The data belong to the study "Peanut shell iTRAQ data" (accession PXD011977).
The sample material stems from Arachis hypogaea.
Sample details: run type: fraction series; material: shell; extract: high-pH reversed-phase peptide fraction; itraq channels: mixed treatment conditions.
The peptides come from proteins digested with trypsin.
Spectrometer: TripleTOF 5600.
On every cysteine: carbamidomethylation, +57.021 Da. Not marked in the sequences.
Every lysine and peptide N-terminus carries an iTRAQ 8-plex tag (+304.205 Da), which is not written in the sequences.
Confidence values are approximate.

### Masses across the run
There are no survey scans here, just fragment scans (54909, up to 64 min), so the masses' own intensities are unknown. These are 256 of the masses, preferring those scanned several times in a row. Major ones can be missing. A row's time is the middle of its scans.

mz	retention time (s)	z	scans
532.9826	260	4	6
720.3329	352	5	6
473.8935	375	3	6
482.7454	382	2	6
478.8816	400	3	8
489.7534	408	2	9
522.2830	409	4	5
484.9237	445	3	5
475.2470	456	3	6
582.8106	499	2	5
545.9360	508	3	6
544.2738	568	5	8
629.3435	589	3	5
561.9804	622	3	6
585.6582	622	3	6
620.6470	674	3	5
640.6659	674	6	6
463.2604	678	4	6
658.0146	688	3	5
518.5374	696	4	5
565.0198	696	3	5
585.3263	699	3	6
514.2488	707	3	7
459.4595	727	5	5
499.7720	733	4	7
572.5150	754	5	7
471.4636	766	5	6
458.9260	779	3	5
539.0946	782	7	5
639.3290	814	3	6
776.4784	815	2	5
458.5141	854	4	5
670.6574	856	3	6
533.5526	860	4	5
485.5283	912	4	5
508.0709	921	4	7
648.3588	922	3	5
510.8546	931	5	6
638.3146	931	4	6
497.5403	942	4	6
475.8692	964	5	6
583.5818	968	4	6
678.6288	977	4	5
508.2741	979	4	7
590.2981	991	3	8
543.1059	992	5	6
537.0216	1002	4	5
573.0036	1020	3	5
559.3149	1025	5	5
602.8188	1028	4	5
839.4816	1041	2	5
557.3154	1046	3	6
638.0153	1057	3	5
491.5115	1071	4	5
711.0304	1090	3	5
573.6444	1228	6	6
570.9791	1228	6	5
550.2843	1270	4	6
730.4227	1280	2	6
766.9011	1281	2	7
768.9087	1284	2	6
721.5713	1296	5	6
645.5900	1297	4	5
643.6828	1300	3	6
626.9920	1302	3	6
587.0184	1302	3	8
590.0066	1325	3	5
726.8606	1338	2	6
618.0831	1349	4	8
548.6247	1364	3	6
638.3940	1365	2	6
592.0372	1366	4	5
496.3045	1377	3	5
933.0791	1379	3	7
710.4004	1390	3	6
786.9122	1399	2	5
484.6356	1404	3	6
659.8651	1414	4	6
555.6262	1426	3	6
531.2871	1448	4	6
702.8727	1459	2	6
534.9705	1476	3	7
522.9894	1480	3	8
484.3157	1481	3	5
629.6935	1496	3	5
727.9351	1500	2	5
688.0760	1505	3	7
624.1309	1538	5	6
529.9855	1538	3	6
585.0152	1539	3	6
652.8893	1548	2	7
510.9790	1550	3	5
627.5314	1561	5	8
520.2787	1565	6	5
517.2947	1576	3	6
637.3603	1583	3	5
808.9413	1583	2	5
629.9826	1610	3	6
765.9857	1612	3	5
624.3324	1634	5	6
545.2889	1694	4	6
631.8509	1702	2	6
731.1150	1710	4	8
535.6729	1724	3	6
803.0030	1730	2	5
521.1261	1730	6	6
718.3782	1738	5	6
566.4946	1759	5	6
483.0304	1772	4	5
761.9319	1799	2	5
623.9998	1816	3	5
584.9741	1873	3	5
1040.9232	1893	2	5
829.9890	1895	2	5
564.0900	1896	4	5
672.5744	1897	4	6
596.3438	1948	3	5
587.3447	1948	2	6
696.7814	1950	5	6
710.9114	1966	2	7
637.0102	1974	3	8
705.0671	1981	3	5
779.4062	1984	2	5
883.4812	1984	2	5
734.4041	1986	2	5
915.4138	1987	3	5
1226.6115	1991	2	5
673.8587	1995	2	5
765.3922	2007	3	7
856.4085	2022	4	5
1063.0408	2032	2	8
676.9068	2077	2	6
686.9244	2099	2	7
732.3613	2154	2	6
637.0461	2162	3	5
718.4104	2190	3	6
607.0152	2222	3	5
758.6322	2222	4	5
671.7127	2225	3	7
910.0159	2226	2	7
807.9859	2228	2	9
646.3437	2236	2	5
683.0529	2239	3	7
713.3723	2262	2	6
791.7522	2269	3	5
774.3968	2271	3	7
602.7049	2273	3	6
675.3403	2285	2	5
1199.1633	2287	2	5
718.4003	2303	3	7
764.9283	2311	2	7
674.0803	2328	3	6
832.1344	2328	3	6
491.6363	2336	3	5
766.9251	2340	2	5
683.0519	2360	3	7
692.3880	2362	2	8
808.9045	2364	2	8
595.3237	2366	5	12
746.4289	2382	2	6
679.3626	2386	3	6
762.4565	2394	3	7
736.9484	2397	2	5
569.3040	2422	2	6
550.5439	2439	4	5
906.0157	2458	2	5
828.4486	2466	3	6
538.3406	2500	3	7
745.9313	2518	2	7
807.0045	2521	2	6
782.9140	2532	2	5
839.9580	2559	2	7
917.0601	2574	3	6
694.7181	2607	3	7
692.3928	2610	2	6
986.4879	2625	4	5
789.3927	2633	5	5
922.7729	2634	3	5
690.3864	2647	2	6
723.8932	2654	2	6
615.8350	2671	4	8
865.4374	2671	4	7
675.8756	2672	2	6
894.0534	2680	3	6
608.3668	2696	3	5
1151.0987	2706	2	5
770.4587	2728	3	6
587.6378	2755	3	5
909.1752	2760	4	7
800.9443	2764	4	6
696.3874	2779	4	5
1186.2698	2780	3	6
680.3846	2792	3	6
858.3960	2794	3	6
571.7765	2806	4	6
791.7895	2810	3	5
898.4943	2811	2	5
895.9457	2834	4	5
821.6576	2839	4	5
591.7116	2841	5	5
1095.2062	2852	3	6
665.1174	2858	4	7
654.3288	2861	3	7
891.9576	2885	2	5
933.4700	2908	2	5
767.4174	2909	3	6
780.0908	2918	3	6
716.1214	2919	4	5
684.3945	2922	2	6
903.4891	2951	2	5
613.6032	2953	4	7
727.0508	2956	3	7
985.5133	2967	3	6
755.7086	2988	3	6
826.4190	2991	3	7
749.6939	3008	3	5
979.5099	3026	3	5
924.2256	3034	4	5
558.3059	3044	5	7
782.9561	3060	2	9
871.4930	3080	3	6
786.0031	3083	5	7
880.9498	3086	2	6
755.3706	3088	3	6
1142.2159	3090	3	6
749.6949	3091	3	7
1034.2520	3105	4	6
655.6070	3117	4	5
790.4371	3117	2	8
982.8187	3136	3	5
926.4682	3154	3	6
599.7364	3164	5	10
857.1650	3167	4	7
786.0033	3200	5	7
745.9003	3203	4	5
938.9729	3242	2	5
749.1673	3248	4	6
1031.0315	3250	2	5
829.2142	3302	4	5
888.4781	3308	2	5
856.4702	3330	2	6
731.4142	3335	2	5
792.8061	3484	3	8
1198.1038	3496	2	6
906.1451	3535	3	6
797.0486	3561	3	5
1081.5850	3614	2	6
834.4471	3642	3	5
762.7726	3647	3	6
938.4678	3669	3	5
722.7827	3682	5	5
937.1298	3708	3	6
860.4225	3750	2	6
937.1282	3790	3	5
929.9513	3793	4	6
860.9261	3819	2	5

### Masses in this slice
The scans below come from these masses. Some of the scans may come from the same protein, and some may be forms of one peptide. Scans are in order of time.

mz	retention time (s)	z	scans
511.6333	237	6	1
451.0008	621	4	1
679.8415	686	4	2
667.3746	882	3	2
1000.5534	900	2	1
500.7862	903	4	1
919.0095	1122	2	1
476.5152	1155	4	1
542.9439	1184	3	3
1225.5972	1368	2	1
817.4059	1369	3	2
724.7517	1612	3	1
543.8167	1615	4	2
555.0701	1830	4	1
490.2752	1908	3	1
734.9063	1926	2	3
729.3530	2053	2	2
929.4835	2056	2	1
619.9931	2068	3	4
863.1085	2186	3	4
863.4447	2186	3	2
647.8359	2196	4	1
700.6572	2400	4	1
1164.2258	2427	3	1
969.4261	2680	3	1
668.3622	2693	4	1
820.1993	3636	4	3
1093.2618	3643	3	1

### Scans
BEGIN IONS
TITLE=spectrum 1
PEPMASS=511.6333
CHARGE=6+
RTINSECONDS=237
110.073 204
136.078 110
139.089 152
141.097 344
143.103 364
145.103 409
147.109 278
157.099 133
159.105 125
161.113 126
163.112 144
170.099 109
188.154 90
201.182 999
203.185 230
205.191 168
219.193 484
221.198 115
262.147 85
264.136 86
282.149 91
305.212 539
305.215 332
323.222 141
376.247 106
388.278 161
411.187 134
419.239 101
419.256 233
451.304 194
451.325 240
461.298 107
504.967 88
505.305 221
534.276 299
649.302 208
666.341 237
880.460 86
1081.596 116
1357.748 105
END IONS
Fragment assignments: 305.21 is intact tag, 419.26 is b1, 505.31 is b5^3+, 534.28 is b2, 649.30 is b3, 1081.60 is b4, 1357.75 is y6
Ranked matches:
* NDDKKPPSEEEKK: almost certain, 99%
From: 26S proteasome non-ATPase regulatory subunit 4 homolog (Ahy_A01g003961, A0A445EUE2)

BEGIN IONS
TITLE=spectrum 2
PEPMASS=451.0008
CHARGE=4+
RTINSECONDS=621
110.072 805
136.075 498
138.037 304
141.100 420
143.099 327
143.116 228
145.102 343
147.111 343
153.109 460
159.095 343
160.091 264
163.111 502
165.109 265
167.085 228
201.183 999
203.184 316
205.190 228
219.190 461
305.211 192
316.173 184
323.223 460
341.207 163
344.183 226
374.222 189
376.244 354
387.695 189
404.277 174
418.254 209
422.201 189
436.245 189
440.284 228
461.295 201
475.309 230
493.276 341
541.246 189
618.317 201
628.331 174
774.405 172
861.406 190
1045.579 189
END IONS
Fragment assignments: 110.07 is imm. H, 136.08 is imm. Y, 305.21 is intact tag, 344.18 is b4^2+, 387.70 is b5^2+, 422.20 is b6-H2O^2+, 436.25 is b1, 493.28 is b2, 541.25 is b8^2+, 861.41 is b6
Ranked matches:
* MGHGSSYGVGLK: highly likely, 95%
From: Uncharacterized protein (Ahy_B08g094224, A0A444Y8H9)

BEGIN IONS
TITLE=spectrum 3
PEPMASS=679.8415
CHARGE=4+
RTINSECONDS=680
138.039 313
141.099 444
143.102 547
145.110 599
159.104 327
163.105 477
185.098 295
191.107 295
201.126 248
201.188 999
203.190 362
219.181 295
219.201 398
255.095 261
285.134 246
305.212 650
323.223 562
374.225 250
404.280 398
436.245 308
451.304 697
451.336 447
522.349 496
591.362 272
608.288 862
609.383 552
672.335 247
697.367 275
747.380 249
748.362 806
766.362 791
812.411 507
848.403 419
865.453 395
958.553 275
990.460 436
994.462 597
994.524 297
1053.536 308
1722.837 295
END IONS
Fragment assignments: 305.21 is intact tag, 436.25 is b1, 522.35 is y2, 591.36 is y3-H2O, 608.29 is b3, 609.38 is y3, 697.37 is y10^2+, 748.36 is b5-H2O, 766.36 is b5, 812.41 is y12^2+, 865.45 is b6, 990.46 is b16^2+, 994.46 is b7, 994.52 is y7, 1722.84 is b13
Ranked matches:
* MGDASVEVTEENRDAAQSAK: almost certain, 99%
From: STI1 domain-containing protein (Ahy_A01g002628, A0A445ERB3)

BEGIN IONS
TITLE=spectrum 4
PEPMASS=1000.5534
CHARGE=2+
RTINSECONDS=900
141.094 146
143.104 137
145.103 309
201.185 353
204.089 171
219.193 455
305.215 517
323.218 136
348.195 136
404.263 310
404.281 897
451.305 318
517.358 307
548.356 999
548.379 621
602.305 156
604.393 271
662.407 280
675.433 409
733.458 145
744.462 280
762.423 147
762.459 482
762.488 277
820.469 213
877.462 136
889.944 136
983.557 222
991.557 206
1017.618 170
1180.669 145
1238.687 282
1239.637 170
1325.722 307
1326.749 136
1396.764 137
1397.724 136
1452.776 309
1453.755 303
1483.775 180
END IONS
Fragment assignments: 305.22 is intact tag, 404.28 is b1, 517.36 is b2, 548.38 is y2, 604.39 is b3, 662.41 is y3, 675.43 is b4, 733.46 is y4, 744.46 is b5-H2O, 762.46 is b5, 820.47 is y5, 983.56 is y6, 991.56 is prec-H2O^2+, 1180.67 is b9, 1238.69 is y9, 1325.72 is y10, 1396.76 is y11, 1452.78 is b12, 1483.78 is y12
Ranked matches:
* VLSASPSAYSANPK: almost certain, 99%
From: Dolichyl-diphosphooligosaccharide--protein glycosyltransferase 48 kDa subunit (Ahy_B03g068147, A0A445A8R7)

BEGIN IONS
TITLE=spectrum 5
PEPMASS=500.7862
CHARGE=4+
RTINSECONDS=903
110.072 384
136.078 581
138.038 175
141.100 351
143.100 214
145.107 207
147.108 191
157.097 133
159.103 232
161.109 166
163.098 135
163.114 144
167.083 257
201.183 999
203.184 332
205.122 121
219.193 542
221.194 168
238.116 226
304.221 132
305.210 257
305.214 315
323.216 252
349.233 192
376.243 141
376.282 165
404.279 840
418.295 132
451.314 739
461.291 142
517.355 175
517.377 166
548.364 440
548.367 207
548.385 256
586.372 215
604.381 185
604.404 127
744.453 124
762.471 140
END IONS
The same neutral mass as scan 4, in a different charge state and at about the same time. The peaks in common include scan 4's b1, b2, b3, b5 and y2.
Fragment assignments: 136.08 is imm. Y, 305.21 is intact tag, 376.28 is a1, 404.28 is b1, 451.31 is y1, 517.36 is b2, 548.37 is y2, 586.37 is b3-H2O, 604.40 is b3, 744.45 is b5-H2O, 762.47 is b5
Ranked matches:
* VLSASPSAYSANPK: highly likely, 90%
From: Dolichyl-diphosphooligosaccharide--protein glycosyltransferase 48 kDa subunit (Ahy_B03g068147, A0A445A8R7)

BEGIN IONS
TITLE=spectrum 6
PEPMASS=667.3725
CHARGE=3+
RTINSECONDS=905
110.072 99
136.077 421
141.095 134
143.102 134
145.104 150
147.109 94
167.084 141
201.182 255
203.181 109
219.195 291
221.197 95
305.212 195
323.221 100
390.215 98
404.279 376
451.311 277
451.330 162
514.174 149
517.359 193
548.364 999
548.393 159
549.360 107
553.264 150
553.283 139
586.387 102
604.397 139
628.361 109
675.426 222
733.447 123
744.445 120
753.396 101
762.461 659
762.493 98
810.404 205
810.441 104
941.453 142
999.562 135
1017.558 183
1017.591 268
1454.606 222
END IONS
Same neutral mass as scan 4, at another charge and at about the same time. The peaks in common include that scan's b1, b2, b3, b4, b5 and y4.
Fragment assignments: 136.08 is imm. Y, 305.21 is intact tag, 404.28 is b1, 451.31 is y1, 517.36 is b2, 548.36 is y2, 586.39 is b3-H2O, 604.40 is b3, 675.43 is b4, 733.45 is y4, 744.45 is b5-H2O, 762.46 is b5, 999.56 is b8-H2O, 1017.59 is b8
Ranked matches:
* VLSASPSAYSANPK: almost certain, 99%
From: Dolichyl-diphosphooligosaccharide--protein glycosyltransferase 48 kDa subunit (Ahy_B03g068147, A0A445A8R7)

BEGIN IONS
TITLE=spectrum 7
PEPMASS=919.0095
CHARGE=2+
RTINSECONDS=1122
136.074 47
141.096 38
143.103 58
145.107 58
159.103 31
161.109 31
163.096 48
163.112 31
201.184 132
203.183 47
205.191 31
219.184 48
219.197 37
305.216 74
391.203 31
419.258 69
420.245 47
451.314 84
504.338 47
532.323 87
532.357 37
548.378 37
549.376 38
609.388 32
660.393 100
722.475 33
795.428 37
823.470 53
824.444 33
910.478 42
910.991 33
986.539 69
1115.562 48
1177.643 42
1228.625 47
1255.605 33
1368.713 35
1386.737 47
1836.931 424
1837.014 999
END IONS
Fragment assignments: 136.07 is imm. Y, 305.22 is intact tag, 419.26 is b1, 451.31 is y1, 504.34 is a2, 609.39 is y3, 660.39 is b3, 722.48 is y4, 823.47 is b4, 986.54 is b5, 1115.56 is b6, 1177.64 is y7, 1368.71 is b9-H2O, 1386.74 is b9
Ranked matches:
* NLQYYEISAK: almost certain, 99%
From: GTP-binding nuclear protein (Ahy_A08g040852, A0A445C0U3)

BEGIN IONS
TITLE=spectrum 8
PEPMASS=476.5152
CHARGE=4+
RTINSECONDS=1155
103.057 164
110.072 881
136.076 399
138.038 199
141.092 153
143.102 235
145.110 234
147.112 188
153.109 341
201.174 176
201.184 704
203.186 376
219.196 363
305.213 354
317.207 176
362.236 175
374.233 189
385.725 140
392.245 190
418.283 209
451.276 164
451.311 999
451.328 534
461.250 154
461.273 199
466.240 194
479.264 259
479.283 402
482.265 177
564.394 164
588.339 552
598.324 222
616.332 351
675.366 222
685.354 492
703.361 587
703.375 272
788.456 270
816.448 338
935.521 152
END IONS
Fragment assignments: 110.07 is imm. H, 305.21 is intact tag, 392.25 is b1, 451.28 is a2, 451.31 is y1, 461.27 is b2-H2O, 479.28 is b2, 482.27 is b6^2+, 564.39 is y2, 588.34 is a3, 598.32 is b3-H2O, 616.33 is b3, 675.37 is a4, 685.35 is b4-H2O, 703.36 is b4, 788.46 is a5, 816.45 is b5
Ranked matches:
* SSHSIFFNNLK picked at isotope +1: about even, 40%
* SSHSIFFN[Deamidated]NLK: less likely, 35%
* SSHSIFFNN[Deamidated]LK: less likely, 25%
From: Dolichyl-diphosphooligosaccharide--protein glycosyltransferase 48 kDa subunit (Ahy_B03g068147, A0A445A8R7)

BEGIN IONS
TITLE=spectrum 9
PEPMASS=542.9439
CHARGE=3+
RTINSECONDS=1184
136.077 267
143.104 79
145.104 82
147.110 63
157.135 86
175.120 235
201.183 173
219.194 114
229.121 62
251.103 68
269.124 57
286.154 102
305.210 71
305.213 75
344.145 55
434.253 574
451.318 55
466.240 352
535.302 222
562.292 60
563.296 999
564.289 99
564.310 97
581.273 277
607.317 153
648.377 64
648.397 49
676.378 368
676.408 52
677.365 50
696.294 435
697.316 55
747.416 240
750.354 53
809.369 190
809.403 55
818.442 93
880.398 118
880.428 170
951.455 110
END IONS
Fragment assignments: 136.08 is imm. Y, 175.12 is y1, 286.15 is y2-NH3, 305.21 is intact tag, 344.15 is LDD internal, 434.25 is b1, 466.24 is y3, 535.30 is a2, 563.30 is b2, 581.27 is y4, 648.38 is a3, 676.38 is b3, 696.29 is y5, 747.42 is b4, 809.37 is y6, 818.44 is b5, 880.43 is y7, 951.46 is y8
Ranked matches:
* EEIAALDDYQR: almost certain, 99%
From: Protein SIEVE ELEMENT OCCLUSION B (Ahy_B09g097957, A0A444XQB3)

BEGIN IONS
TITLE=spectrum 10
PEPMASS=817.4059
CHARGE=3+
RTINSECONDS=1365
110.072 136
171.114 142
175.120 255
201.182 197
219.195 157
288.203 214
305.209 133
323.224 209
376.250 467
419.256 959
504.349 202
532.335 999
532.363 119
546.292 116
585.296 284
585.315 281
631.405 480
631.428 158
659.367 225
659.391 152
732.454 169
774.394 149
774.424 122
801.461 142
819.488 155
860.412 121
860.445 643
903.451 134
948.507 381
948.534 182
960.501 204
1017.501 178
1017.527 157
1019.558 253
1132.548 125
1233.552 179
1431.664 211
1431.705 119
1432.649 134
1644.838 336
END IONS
Fragment assignments: 175.12 is y1, 288.20 is y2, 419.26 is b1, 504.35 is a2, 532.34 is b2, 546.29 is y4, 631.41 is b3, 659.37 is y5, 732.45 is b4, 774.39 is y6, 801.46 is b5-H2O, 819.49 is b5, 903.45 is y7, 948.53 is b6, 1017.50 is y8, 1019.56 is b7, 1233.55 is y10, 1431.66 is y12
Ranked matches:
* NIVTSEAPTTDNEDLEELR: almost certain, 99%
From: Ubiquitin-like modifier-activating enzyme 5 (Ahy_B09g094609, A0A444XBY6)

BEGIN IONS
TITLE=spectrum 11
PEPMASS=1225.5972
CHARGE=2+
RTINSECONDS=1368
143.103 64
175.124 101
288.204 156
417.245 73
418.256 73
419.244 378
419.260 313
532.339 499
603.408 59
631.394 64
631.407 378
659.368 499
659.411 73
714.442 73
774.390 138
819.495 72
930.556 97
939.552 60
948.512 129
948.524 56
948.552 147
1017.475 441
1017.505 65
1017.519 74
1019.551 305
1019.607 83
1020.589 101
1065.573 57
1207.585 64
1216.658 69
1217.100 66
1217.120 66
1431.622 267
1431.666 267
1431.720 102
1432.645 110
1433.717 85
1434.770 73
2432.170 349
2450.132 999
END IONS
The same neutral mass as scan 10, at another charge and at about the same time. The peaks in common include scan 10's b3, b5, b6, b7, y2, y5, y6 and y12.
Fragment assignments: 288.20 is y2, 417.25 is y3, 419.26 is b1, 532.34 is b2, 603.41 is a3, 631.41 is b3, 659.37 is y5, 714.44 is b4-H2O, 774.39 is y6, 819.50 is b5, 948.52 is b6, 1017.48 is y8, 1019.55 is b7, 1217.10 is prec-NH3^2+, 1431.67 is y12, 1433.72 is b11
Ranked matches:
* NIVTSEAPTTDNEDLEELR: almost certain, 99%
From: Ubiquitin-like modifier-activating enzyme 5 (Ahy_B09g094609, A0A444XBY6)

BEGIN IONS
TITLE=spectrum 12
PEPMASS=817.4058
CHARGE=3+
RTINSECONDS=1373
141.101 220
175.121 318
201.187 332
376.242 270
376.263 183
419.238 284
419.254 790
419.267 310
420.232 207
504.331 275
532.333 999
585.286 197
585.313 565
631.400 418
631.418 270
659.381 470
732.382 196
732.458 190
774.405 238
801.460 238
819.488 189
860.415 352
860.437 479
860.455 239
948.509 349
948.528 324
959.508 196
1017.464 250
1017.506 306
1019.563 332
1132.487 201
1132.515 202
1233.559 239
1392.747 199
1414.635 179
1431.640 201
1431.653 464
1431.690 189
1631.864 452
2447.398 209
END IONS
The same precursor as scan 10 and at about the same time. Shared peaks include scan 10's b5, b6, b7, y1, y5, y6, y10 and y12.
Fragment assignments: 175.12 is y1, 419.25 is b1, 532.33 is b2, 631.40 is b3, 659.38 is y5, 732.46 is b4, 774.41 is y6, 819.49 is b5, 948.53 is b6, 1019.56 is b7, 1132.52 is y9, 1233.56 is y10, 1414.64 is y12-NH3, 1431.65 is y12
Ranked matches:
* NIVTSEAPTTDNEDLEELR: almost certain, 99%
From: Ubiquitin-like modifier-activating enzyme 5 (Ahy_B09g094609, A0A444XBY6)

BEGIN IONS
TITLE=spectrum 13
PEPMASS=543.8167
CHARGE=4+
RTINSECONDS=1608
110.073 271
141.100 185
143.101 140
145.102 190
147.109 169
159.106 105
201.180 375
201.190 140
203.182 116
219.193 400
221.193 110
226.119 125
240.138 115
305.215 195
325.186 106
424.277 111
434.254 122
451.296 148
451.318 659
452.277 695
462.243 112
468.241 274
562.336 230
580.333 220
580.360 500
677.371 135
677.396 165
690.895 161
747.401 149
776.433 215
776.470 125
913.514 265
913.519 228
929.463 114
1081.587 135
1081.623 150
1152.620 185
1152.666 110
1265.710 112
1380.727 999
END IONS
Fragment assignments: 110.07 is imm. H, 305.22 is intact tag, 325.19 is PQV internal, 451.32 is y1, 452.28 is b1, 580.36 is y2, 677.40 is b3, 690.90 is b10^2+, 776.47 is b4, 913.52 is b5, 1081.62 is b7, 1152.67 is b8, 1265.71 is b9
Ranked matches:
* FPQVHPAAIDLVEK: almost certain, 99%
From: Mitogen-activated protein kinase (Ahy_A03g011434, A0A445DQP0)

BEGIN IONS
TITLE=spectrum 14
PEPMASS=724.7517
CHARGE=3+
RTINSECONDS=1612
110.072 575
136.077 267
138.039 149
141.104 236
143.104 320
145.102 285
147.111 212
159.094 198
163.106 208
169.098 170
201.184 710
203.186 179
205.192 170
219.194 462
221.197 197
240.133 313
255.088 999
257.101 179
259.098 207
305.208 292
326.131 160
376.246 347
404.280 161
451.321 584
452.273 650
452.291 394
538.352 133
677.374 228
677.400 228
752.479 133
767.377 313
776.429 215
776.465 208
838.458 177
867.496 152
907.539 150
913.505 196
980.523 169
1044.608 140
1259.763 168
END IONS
Same neutral mass as scan 13, at another charge and at about the same time. Shared peaks include that scan's b1, b3, b4, b5 and y1.
Fragment assignments: 110.07 is imm. H, 451.32 is y1, 452.27 is b1, 677.40 is b3, 776.47 is b4, 907.54 is y5, 913.51 is b5, 1259.76 is y9
Ranked matches:
* FPQVHPAAIDLVEK: highly likely, 90%
From: Mitogen-activated protein kinase (Ahy_A03g011434, A0A445DQP0)

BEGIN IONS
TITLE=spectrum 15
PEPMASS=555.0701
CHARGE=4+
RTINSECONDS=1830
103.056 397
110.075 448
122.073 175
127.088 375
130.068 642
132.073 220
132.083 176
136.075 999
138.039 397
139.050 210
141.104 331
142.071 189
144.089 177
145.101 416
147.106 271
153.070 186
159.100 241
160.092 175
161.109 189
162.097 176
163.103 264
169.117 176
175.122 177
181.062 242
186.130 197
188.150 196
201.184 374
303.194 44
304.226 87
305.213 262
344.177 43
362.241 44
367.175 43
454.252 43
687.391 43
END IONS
Fragment assignments: none made
Ranked matches: no reliable match

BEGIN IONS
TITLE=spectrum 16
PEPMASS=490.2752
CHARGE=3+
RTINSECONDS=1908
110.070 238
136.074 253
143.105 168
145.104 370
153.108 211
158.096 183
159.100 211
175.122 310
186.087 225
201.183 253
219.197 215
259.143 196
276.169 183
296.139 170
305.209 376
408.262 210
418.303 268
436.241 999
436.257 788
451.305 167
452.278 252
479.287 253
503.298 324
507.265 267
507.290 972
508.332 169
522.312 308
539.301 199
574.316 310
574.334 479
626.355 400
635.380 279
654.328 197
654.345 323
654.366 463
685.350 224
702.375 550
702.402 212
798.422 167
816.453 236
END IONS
Fragment assignments: 158.10 is y1-NH3, 175.12 is y1, 259.14 is y2-NH3, 276.17 is y2, 408.26 is a1, 436.26 is b1, 503.30 is y4, 507.29 is b2, 574.33 is y5, 654.37 is b3, 702.40 is y6
Ranked matches:
* MAFLQANITR: almost certain, 99%
From: Uncharacterized protein (Ahy_B08g094224, A0A444Y8H9)

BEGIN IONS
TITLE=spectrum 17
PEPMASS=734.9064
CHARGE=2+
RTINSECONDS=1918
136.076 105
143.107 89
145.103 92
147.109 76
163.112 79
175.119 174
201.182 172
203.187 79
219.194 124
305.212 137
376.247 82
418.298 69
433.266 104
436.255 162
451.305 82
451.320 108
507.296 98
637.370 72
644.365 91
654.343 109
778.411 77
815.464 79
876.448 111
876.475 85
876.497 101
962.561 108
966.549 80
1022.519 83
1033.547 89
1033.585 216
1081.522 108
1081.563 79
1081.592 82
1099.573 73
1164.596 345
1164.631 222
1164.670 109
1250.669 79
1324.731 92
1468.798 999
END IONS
The same neutral mass as scan 16, at another charge and at about the same time. Recurring here: scan 16's b1, b2 and y1.
Fragment assignments: 175.12 is y1, 305.21 is intact tag, 436.26 is b1, 507.30 is b2, 815.46 is y7, 962.56 is y8, 966.55 is b6, 1033.59 is y9
Ranked matches:
* MAFLQANITR: almost certain, 99%
From: Uncharacterized protein (Ahy_B08g094224, A0A444Y8H9)

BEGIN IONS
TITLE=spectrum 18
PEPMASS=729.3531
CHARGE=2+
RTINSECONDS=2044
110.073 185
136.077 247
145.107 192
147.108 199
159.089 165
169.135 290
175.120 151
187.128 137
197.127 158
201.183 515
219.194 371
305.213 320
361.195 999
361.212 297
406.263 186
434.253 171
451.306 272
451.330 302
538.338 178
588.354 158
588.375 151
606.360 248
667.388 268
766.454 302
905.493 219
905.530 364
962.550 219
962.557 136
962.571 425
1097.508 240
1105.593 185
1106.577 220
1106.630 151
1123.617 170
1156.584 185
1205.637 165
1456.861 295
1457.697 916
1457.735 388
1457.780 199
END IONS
Fragment assignments: 159.09 is imm. W, 175.12 is y1, 305.21 is intact tag, 361.20 is y2, 406.26 is a1, 434.25 is b1, 1097.51 is b6
Ranked matches:
* ENFWTDWR: less likely, 35%
From: DNA topoisomerase I (Ahy_B03g067547, A0A445A7E6), if the peptide is right

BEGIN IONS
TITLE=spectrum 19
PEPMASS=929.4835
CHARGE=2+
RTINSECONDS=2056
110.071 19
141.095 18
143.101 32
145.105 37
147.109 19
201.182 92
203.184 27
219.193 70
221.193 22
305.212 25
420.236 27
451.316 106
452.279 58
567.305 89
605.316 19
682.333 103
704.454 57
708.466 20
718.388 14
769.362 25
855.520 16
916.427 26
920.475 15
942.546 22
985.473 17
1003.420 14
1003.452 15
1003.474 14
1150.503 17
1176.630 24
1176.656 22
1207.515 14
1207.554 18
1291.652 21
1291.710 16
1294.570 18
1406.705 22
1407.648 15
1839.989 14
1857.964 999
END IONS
Fragment assignments: 305.21 is intact tag, 451.32 is y1, 452.28 is b1, 567.31 is b2, 682.33 is b3, 769.36 is b4, 855.52 is y5, 916.43 is b5, 920.48 is prec-H2O^2+, 942.55 is y6, 1003.47 is b6, 1176.66 is y8, 1207.55 is b8, 1294.57 is b9, 1406.71 is y10, 1407.65 is b10, 1857.96 is prec
Ranked matches:
* FDDSFSFGSIK: almost certain, 99%
From: Aquaporin (Ahy_B09g094921, A0A444XCH9)

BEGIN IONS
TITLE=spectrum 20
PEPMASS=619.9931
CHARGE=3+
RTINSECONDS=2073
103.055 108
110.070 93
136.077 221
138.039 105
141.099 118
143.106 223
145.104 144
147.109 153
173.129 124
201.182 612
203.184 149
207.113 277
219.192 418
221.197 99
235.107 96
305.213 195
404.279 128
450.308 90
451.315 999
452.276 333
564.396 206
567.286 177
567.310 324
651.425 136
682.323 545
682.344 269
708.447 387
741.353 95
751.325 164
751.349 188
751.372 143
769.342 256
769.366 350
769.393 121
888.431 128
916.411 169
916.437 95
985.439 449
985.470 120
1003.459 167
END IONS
The same neutral mass as scan 19, at another charge and at about the same time. The peaks in common include scan 19's b1, b2, b3, b4, b5, b6 and y1.
Fragment assignments: 451.32 is y1, 452.28 is b1, 564.40 is y2, 567.31 is b2, 651.43 is y3, 682.34 is b3, 708.45 is y4, 751.35 is b4-H2O, 769.37 is b4, 888.43 is a5, 916.44 is b5, 985.47 is b6-H2O, 1003.46 is b6
Ranked matches:
* FDDSFSFGSIK: almost certain, 99%
From: Aquaporin (Ahy_B09g094921, A0A444XCH9)

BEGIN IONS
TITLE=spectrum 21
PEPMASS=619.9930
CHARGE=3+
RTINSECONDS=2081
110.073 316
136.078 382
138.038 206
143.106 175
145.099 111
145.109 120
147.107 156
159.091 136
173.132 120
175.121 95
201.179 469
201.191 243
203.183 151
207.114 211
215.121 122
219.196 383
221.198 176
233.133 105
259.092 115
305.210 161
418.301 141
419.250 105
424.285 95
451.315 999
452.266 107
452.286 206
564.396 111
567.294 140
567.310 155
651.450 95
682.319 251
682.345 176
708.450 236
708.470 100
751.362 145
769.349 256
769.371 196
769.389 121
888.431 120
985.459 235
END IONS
Same precursor as scan 20 and at about the same time. The peaks in common include that scan's b1, b2, b3, b4, y1, y2 and y4.
Fragment assignments: 424.29 is a1, 451.32 is y1, 452.29 is b1, 564.40 is y2, 567.31 is b2, 682.35 is b3, 708.45 is y4, 751.36 is b4-H2O, 769.37 is b4, 985.46 is b6-H2O
Ranked matches:
* FDDSFSFGSIK: almost certain, 99%
From: Aquaporin (Ahy_B09g094921, A0A444XCH9)

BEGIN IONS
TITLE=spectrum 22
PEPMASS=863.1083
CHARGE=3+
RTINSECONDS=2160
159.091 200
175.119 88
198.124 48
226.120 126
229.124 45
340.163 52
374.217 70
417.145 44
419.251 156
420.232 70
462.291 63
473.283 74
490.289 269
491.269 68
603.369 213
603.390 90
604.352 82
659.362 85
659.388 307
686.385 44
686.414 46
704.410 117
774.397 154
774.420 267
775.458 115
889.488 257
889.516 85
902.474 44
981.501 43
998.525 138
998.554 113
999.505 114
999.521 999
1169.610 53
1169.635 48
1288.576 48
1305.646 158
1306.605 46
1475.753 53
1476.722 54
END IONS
Fragment assignments: 159.09 is imm. W, 175.12 is y1, 198.12 is PQ-CO internal, 226.12 is PQ internal, 374.22 is y3, 417.15 is WDD internal, 419.25 is b1, 462.29 is a2, 473.28 is y4, 490.29 is b2, 491.27 is y9-H2O^2+, 603.37 is b3, 659.39 is y6, 686.41 is b4-H2O, 774.42 is y7, 775.46 is b5, 889.52 is b6, 902.47 is y8, 981.50 is y9-H2O, 999.52 is y9, 1169.64 is y11, 1305.65 is b9, 1475.75 is b11
Ranked matches:
* NAITANWDDIGIPQN[Deamidated]SVVQAR: almost certain, 98%
From: Alpha-galactosidase (Ahy_B04g071539, A0A444ZKY7)

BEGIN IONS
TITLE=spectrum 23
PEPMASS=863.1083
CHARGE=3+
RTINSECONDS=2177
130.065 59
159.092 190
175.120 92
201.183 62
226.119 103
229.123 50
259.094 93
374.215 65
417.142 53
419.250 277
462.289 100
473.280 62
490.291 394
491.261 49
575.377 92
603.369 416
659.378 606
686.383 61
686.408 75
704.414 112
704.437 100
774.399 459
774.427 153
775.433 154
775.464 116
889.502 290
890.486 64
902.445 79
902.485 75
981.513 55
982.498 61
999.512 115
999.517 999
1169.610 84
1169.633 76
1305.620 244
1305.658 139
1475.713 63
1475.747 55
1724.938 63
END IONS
The same precursor as scan 22 and at about the same time. The peaks in common include scan 22's b11, y1, y3, y4, y6, y8, y9 and y11.
Fragment assignments: 159.09 is imm. W, 175.12 is y1, 226.12 is PQ internal, 374.22 is y3, 417.14 is WDD internal, 419.25 is b1, 462.29 is a2, 473.28 is y4, 490.29 is b2, 491.26 is y9-H2O^2+, 575.38 is a3, 603.37 is b3, 659.38 is y6, 686.41 is b4-H2O, 704.41 is b4, 774.40 is y7, 775.46 is b5, 889.50 is b6, 902.49 is y8, 981.51 is y9-H2O, 982.50 is y9-NH3, 999.52 is y9, 1169.63 is y11, 1305.62 is b9, 1475.75 is b11
Ranked matches:
* NAITANWDDIGIPQN[Deamidated]SVVQAR: almost certain, 98%
From: Alpha-galactosidase (Ahy_B04g071539, A0A444ZKY7)

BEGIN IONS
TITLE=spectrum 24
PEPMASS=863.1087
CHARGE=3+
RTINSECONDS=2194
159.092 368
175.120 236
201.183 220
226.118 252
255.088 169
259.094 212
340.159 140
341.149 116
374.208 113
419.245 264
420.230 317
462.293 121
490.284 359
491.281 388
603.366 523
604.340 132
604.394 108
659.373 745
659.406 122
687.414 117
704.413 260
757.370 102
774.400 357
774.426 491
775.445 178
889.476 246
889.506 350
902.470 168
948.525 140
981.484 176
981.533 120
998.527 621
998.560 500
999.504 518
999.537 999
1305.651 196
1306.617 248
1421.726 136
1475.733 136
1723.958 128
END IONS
Same precursor as scan 22. Shared peaks include scan 22's b6, b9, b11, y1, y3, y6, y8 and y9.
Fragment assignments: 159.09 is imm. W, 175.12 is y1, 226.12 is PQ internal, 374.21 is y3, 419.25 is b1, 462.29 is a2, 490.28 is b2, 603.37 is b3, 659.37 is y6, 704.41 is b4, 757.37 is y7-NH3, 774.40 is y7, 775.45 is b5, 889.51 is b6, 902.47 is y8, 981.48 is y9-H2O, 999.54 is y9, 1305.65 is b9, 1475.73 is b11
Ranked matches:
* NAITANWDDIGIPQN[Deamidated]SVVQAR: almost certain, 98%
From: Alpha-galactosidase (Ahy_B04g071539, A0A444ZKY7)

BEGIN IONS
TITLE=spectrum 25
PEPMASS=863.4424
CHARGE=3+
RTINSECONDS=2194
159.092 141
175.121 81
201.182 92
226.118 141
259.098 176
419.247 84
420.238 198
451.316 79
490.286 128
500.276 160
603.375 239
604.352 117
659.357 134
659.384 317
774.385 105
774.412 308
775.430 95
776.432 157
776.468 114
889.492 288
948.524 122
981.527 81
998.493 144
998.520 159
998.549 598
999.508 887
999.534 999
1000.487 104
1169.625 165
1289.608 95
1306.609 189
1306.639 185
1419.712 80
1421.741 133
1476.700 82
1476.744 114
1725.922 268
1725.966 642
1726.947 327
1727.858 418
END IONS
Fragment assignments: 159.09 is imm. W, 175.12 is y1, 419.25 is b1, 490.29 is b2, 603.38 is b3, 659.38 is y6, 774.41 is y7, 981.53 is y9-H2O, 999.53 is y9, 1169.63 is y11, 1289.61 is b9-NH3, 1306.61 is b9, 1419.71 is b10, 1476.74 is b11
Ranked matches:
* NAITAN[Deamidated]WDDIGIPQN[Deamidated]SVVQAR: less likely, 25%
* N[Deamidated]AITANWDDIGIPQN[Deamidated]SVVQAR: less likely, 20%
* NAITANWDDIGIPQN[Deamidated]SVVQAR picked at isotope +1: less likely, 15%
From: Alpha-galactosidase (Ahy_B04g071539, A0A444ZKY7), if the peptide is right

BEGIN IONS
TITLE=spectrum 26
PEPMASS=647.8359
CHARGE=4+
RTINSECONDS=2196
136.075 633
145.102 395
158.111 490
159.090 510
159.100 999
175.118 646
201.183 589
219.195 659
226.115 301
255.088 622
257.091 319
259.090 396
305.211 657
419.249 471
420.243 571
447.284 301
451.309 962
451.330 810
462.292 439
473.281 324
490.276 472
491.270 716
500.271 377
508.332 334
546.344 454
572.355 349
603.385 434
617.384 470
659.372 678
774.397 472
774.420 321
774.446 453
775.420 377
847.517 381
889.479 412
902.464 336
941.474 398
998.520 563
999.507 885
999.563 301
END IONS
Fragment assignments: 159.09 is imm. W, 175.12 is y1, 305.21 is intact tag, 419.25 is b1, 462.29 is a2, 473.28 is y4, 500.27 is y9^2+, 572.36 is y5, 603.39 is b3, 659.37 is y6, 774.42 is y7, 775.42 is y7 isotope, 902.46 is y8, 999.51 is y9
Ranked matches:
* NAITANWDDIGIPQN[Deamidated]SVVQAR picked at isotope +1: more likely than not, 80%
* N[Deamidated]AITANWDDIGIPQN[Deamidated]SVVQAR: less likely, 5%
From: Alpha-galactosidase (Ahy_B04g071539, A0A444ZKY7)

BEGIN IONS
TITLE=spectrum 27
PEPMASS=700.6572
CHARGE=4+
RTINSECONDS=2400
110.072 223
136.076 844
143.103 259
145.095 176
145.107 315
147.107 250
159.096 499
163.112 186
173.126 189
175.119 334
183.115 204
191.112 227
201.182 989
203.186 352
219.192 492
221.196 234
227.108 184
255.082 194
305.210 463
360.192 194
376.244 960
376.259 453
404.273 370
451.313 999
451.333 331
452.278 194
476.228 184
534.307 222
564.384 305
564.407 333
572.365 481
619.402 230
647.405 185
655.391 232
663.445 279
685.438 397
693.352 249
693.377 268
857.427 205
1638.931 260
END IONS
Fragment assignments: 110.07 is imm. H, 305.21 is intact tag, 376.24 is b1, 451.31 is y1, 564.41 is y2, 572.37 is b3, 685.44 is b4, 1638.93 is b13
Ranked matches:
* APVLFQGIGHSLNPSNSLVLK: highly likely, 90%
From: Dolichyl-diphosphooligosaccharide--protein glycosyltransferase 48 kDa subunit (Ahy_B03g068147, A0A445A8R7)

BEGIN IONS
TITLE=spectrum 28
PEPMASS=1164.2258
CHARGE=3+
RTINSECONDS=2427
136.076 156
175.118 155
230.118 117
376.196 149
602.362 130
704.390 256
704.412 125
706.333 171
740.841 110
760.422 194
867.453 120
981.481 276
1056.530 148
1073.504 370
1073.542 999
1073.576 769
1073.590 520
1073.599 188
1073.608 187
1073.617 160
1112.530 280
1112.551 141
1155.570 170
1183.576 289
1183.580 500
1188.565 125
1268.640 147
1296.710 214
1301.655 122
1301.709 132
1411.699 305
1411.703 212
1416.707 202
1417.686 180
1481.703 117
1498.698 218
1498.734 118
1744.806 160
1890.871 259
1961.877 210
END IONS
Fragment assignments: 136.08 is imm. Y, 175.12 is y1, 376.20 is y3, 602.36 is y5, 704.39 is b3, 760.42 is y7, 867.45 is b4, 981.48 is b14^2+, 1056.53 is y10-NH3, 1073.54 is y10, 1112.55 is b6, 1183.58 is b7, 1188.57 is y11, 1301.66 is y12, 1411.70 is b9, 1416.71 is y13, 1481.70 is b10-NH3, 1498.73 is b10, 1744.81 is b12-H2O, 1890.87 is b13
Ranked matches:
* RQDYNMAIDSYTQAIDLDPSEGTLLSNR: almost certain, 99%
From: Serine/threonine-protein kinase BSK1-like TPR repeats domain-containing protein (Ahy_A06g027528, A0A445CNZ8)

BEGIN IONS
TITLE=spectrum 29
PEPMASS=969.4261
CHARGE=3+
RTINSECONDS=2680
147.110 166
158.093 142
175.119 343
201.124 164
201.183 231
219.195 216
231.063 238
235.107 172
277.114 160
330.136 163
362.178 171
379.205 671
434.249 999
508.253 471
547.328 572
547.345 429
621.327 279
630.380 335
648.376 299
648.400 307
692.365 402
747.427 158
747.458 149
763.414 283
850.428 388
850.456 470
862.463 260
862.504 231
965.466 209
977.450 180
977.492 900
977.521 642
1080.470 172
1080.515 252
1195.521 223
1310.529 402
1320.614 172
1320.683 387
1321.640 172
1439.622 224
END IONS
Fragment assignments: 158.09 is y1-NH3, 175.12 is y1, 201.12 is TV internal, 362.18 is y3-NH3, 379.21 is y3, 434.25 is b1, 508.25 is y4, 547.35 is b2, 621.33 is y5, 630.38 is b3-H2O, 648.38 is b3, 692.37 is y6, 747.46 is b4, 763.41 is y7, 850.43 is y8, 965.47 is y9, 977.52 is b6, 1080.52 is y10, 1195.52 is y11, 1310.53 is y12
Ranked matches:
* ELTVDDIDDFEDDDDSAALEGFR: almost certain, 99%
From: MHD1 domain-containing protein (Ahy_B08g089972, A0A444XZA6)

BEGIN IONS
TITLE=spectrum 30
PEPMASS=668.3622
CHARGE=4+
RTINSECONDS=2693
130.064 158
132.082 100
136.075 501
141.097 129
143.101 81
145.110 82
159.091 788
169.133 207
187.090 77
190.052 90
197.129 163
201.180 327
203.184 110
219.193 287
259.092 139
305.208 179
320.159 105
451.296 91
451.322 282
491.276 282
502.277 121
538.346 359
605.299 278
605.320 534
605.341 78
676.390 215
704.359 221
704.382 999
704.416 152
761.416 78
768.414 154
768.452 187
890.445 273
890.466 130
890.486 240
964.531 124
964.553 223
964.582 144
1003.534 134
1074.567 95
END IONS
Fragment assignments: 136.08 is imm. Y, 159.09 is imm. W, 169.13 is PV-CO internal, 197.13 is PV internal, 320.16 is GVY internal, 451.32 is y1, 491.28 is b2, 538.35 is y2, 605.32 is b3, 676.39 is a4, 704.38 is b4, 768.45 is y4, 890.47 is b5, 964.55 is y6, 1003.53 is b6
Ranked matches:
* ADNVWLAAEGVYLPVTESK: almost certain, 99%
From: MIR domain-containing protein (Ahy_B10g104586, A0A444X5X9)

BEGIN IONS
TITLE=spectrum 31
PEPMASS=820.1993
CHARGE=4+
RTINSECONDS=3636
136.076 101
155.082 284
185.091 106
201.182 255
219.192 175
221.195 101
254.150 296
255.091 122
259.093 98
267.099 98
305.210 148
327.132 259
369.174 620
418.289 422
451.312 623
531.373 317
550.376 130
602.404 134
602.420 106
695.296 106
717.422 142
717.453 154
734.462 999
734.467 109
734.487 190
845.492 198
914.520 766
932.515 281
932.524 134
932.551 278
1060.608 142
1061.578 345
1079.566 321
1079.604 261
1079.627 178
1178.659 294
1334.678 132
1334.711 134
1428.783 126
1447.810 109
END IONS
Fragment assignments: 155.08 is PG internal, 185.09 is PS internal, 305.21 is intact tag, 369.17 is PGVD internal, 418.29 is b1, 451.31 is y1, 531.37 is b2, 550.38 is y2, 602.42 is b3, 717.45 is b4, 734.47 is y4, 845.49 is b5, 914.52 is b6-H2O, 932.52 is b6, 1060.61 is y7, 1061.58 is b7-H2O, 1079.60 is b7, 1178.66 is b8, 1334.71 is b10-H2O, 1428.78 is y11, 1447.81 is b11-H2O
Ranked matches:
* LLADQSFVSSILASLPGVDPNDPSVK: almost certain, 99%
From: 26S proteasome non-ATPase regulatory subunit 4 homolog (Ahy_A01g003961, A0A445EUE2)

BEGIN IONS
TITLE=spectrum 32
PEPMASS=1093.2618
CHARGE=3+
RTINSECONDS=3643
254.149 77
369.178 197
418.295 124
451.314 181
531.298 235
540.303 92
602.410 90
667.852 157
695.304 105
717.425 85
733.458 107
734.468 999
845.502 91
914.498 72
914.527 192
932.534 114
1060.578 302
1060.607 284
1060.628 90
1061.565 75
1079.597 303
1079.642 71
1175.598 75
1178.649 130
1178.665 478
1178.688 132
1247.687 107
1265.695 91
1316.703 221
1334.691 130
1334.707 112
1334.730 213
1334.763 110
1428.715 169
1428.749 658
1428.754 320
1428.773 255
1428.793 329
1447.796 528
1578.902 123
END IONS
The same neutral mass as scan 31, in a different charge state and at about the same time. Shared peaks include that scan's b5, b6, b7, b8, y1, y4, y7 and y11.
Fragment assignments: 254.15 is PGV internal, 369.18 is PGVD internal, 418.30 is b1, 451.31 is y1, 602.41 is b3, 734.47 is y4, 845.50 is b5, 914.53 is b6-H2O, 932.53 is b6, 1060.61 is y7, 1079.60 is b7, 1175.60 is y8, 1178.67 is b8, 1247.69 is b9-H2O, 1265.70 is b9, 1334.73 is b10-H2O, 1428.77 is y11, 1447.80 is b11-H2O, 1578.90 is b12
Ranked matches:
* LLADQSFVSSILASLPGVDPNDPSVK: almost certain, 99%
From: 26S proteasome non-ATPase regulatory subunit 4 homolog (Ahy_A01g003961, A0A445EUE2)

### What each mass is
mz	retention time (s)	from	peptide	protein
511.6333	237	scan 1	NDDKKPPSEEEKK	26S proteasome non-ATPase regulatory subunit 4 homolog (A0A445EUE2)
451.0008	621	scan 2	MGHGSSYGVGLK	Uncharacterized protein (A0A444Y8H9)
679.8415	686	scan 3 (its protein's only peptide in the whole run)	MGDASVEVTEENRDAAQSAK	STI1 domain-containing protein (A0A445ERB3) (rests on one peptide)
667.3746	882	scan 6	VLSASPSAYSANPK	Dolichyl-diphosphooligosaccharide--protein glycosyltransferase 48 kDa subunit (A0A445A8R7)
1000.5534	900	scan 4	VLSASPSAYSANPK	Dolichyl-diphosphooligosaccharide--protein glycosyltransferase 48 kDa subunit (A0A445A8R7)
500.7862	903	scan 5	VLSASPSAYSANPK	Dolichyl-diphosphooligosaccharide--protein glycosyltransferase 48 kDa subunit (A0A445A8R7)
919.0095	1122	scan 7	NLQYYEISAK	GTP-binding nuclear protein (A0A445C0U3)
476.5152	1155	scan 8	SSHSIFFNNLK picked at isotope +1 (uncertain)	Dolichyl-diphosphooligosaccharide--protein glycosyltransferase 48 kDa subunit (A0A445A8R7)
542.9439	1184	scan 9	EEIAALDDYQR	Protein SIEVE ELEMENT OCCLUSION B (A0A444XQB3)
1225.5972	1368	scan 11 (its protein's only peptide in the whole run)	NIVTSEAPTTDNEDLEELR	Ubiquitin-like modifier-activating enzyme 5 (A0A444XBY6) (rests on one peptide)
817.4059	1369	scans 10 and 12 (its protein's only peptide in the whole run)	NIVTSEAPTTDNEDLEELR	Ubiquitin-like modifier-activating enzyme 5 (A0A444XBY6) (rests on one peptide)
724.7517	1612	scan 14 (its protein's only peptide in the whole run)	FPQVHPAAIDLVEK	Mitogen-activated protein kinase (A0A445DQP0) (rests on one peptide)
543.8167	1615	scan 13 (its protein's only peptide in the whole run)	FPQVHPAAIDLVEK	Mitogen-activated protein kinase (A0A445DQP0) (rests on one peptide)
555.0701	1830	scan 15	no label	-
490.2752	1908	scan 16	MAFLQANITR	Uncharacterized protein (A0A444Y8H9)
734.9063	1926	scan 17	MAFLQANITR	Uncharacterized protein (A0A444Y8H9)
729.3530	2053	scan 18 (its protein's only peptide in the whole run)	ENFWTDWR (only a guess)	DNA topoisomerase I (A0A445A7E6), if the peptide is right (rests on one peptide)
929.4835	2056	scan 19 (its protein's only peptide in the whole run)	FDDSFSFGSIK	Aquaporin (A0A444XCH9) (rests on one peptide)
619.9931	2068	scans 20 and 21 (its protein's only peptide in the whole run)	FDDSFSFGSIK	Aquaporin (A0A444XCH9) (rests on one peptide)
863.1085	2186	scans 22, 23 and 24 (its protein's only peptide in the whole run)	NAITANWDDIGIPQN[Deamidated]SVVQAR	Alpha-galactosidase (A0A444ZKY7) (rests on one peptide)
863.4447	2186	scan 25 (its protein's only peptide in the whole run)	NAITAN[Deamidated]WDDIGIPQN[Deamidated]SVVQAR (only a guess)	Alpha-galactosidase (A0A444ZKY7), if the peptide is right (rests on one peptide)
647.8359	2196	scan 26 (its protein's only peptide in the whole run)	NAITANWDDIGIPQN[Deamidated]SVVQAR picked at isotope +1 (uncertain)	Alpha-galactosidase (A0A444ZKY7) (rests on one peptide)
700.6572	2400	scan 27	APVLFQGIGHSLNPSNSLVLK	Dolichyl-diphosphooligosaccharide--protein glycosyltransferase 48 kDa subunit (A0A445A8R7)
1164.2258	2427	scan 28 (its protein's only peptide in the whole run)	RQDYNMAIDSYTQAIDLDPSEGTLLSNR	Serine/threonine-protein kinase BSK1-like TPR repeats domain-containing protein (A0A445CNZ8) (rests on one peptide)
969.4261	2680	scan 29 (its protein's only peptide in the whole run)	ELTVDDIDDFEDDDDSAALEGFR	MHD1 domain-containing protein (A0A444XZA6) (rests on one peptide)
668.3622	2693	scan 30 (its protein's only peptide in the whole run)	ADNVWLAAEGVYLPVTESK	MIR domain-containing protein (A0A444X5X9) (rests on one peptide)
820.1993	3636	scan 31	LLADQSFVSSILASLPGVDPNDPSVK	26S proteasome non-ATPase regulatory subunit 4 homolog (A0A445EUE2)
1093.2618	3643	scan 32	LLADQSFVSSILASLPGVDPNDPSVK	26S proteasome non-ATPase regulatory subunit 4 homolog (A0A445EUE2)

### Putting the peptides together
- Scans 1, 31 and 32: 2 peptides of 26S proteasome non-ATPase regulatory subunit 4 homolog (Ahy_A01g003961, A0A445EUE2). These scans cover residues 353-378 and 394-406 of its 406 residues.
- Scans 2, 16 and 17: 2 peptides of Uncharacterized protein (Ahy_B08g094224, A0A444Y8H9). These scans cover residues 1051-1060 and 1204-1215 of its 1308 residues.
- Scans 4, 5, 6, 8 and 27: 3 peptides of Dolichyl-diphosphooligosaccharide--protein glycosyltransferase 48 kDa subunit (Ahy_B03g068147, A0A445A8R7). These scans cover residues 41-51 and 177-211 of its 434 residues.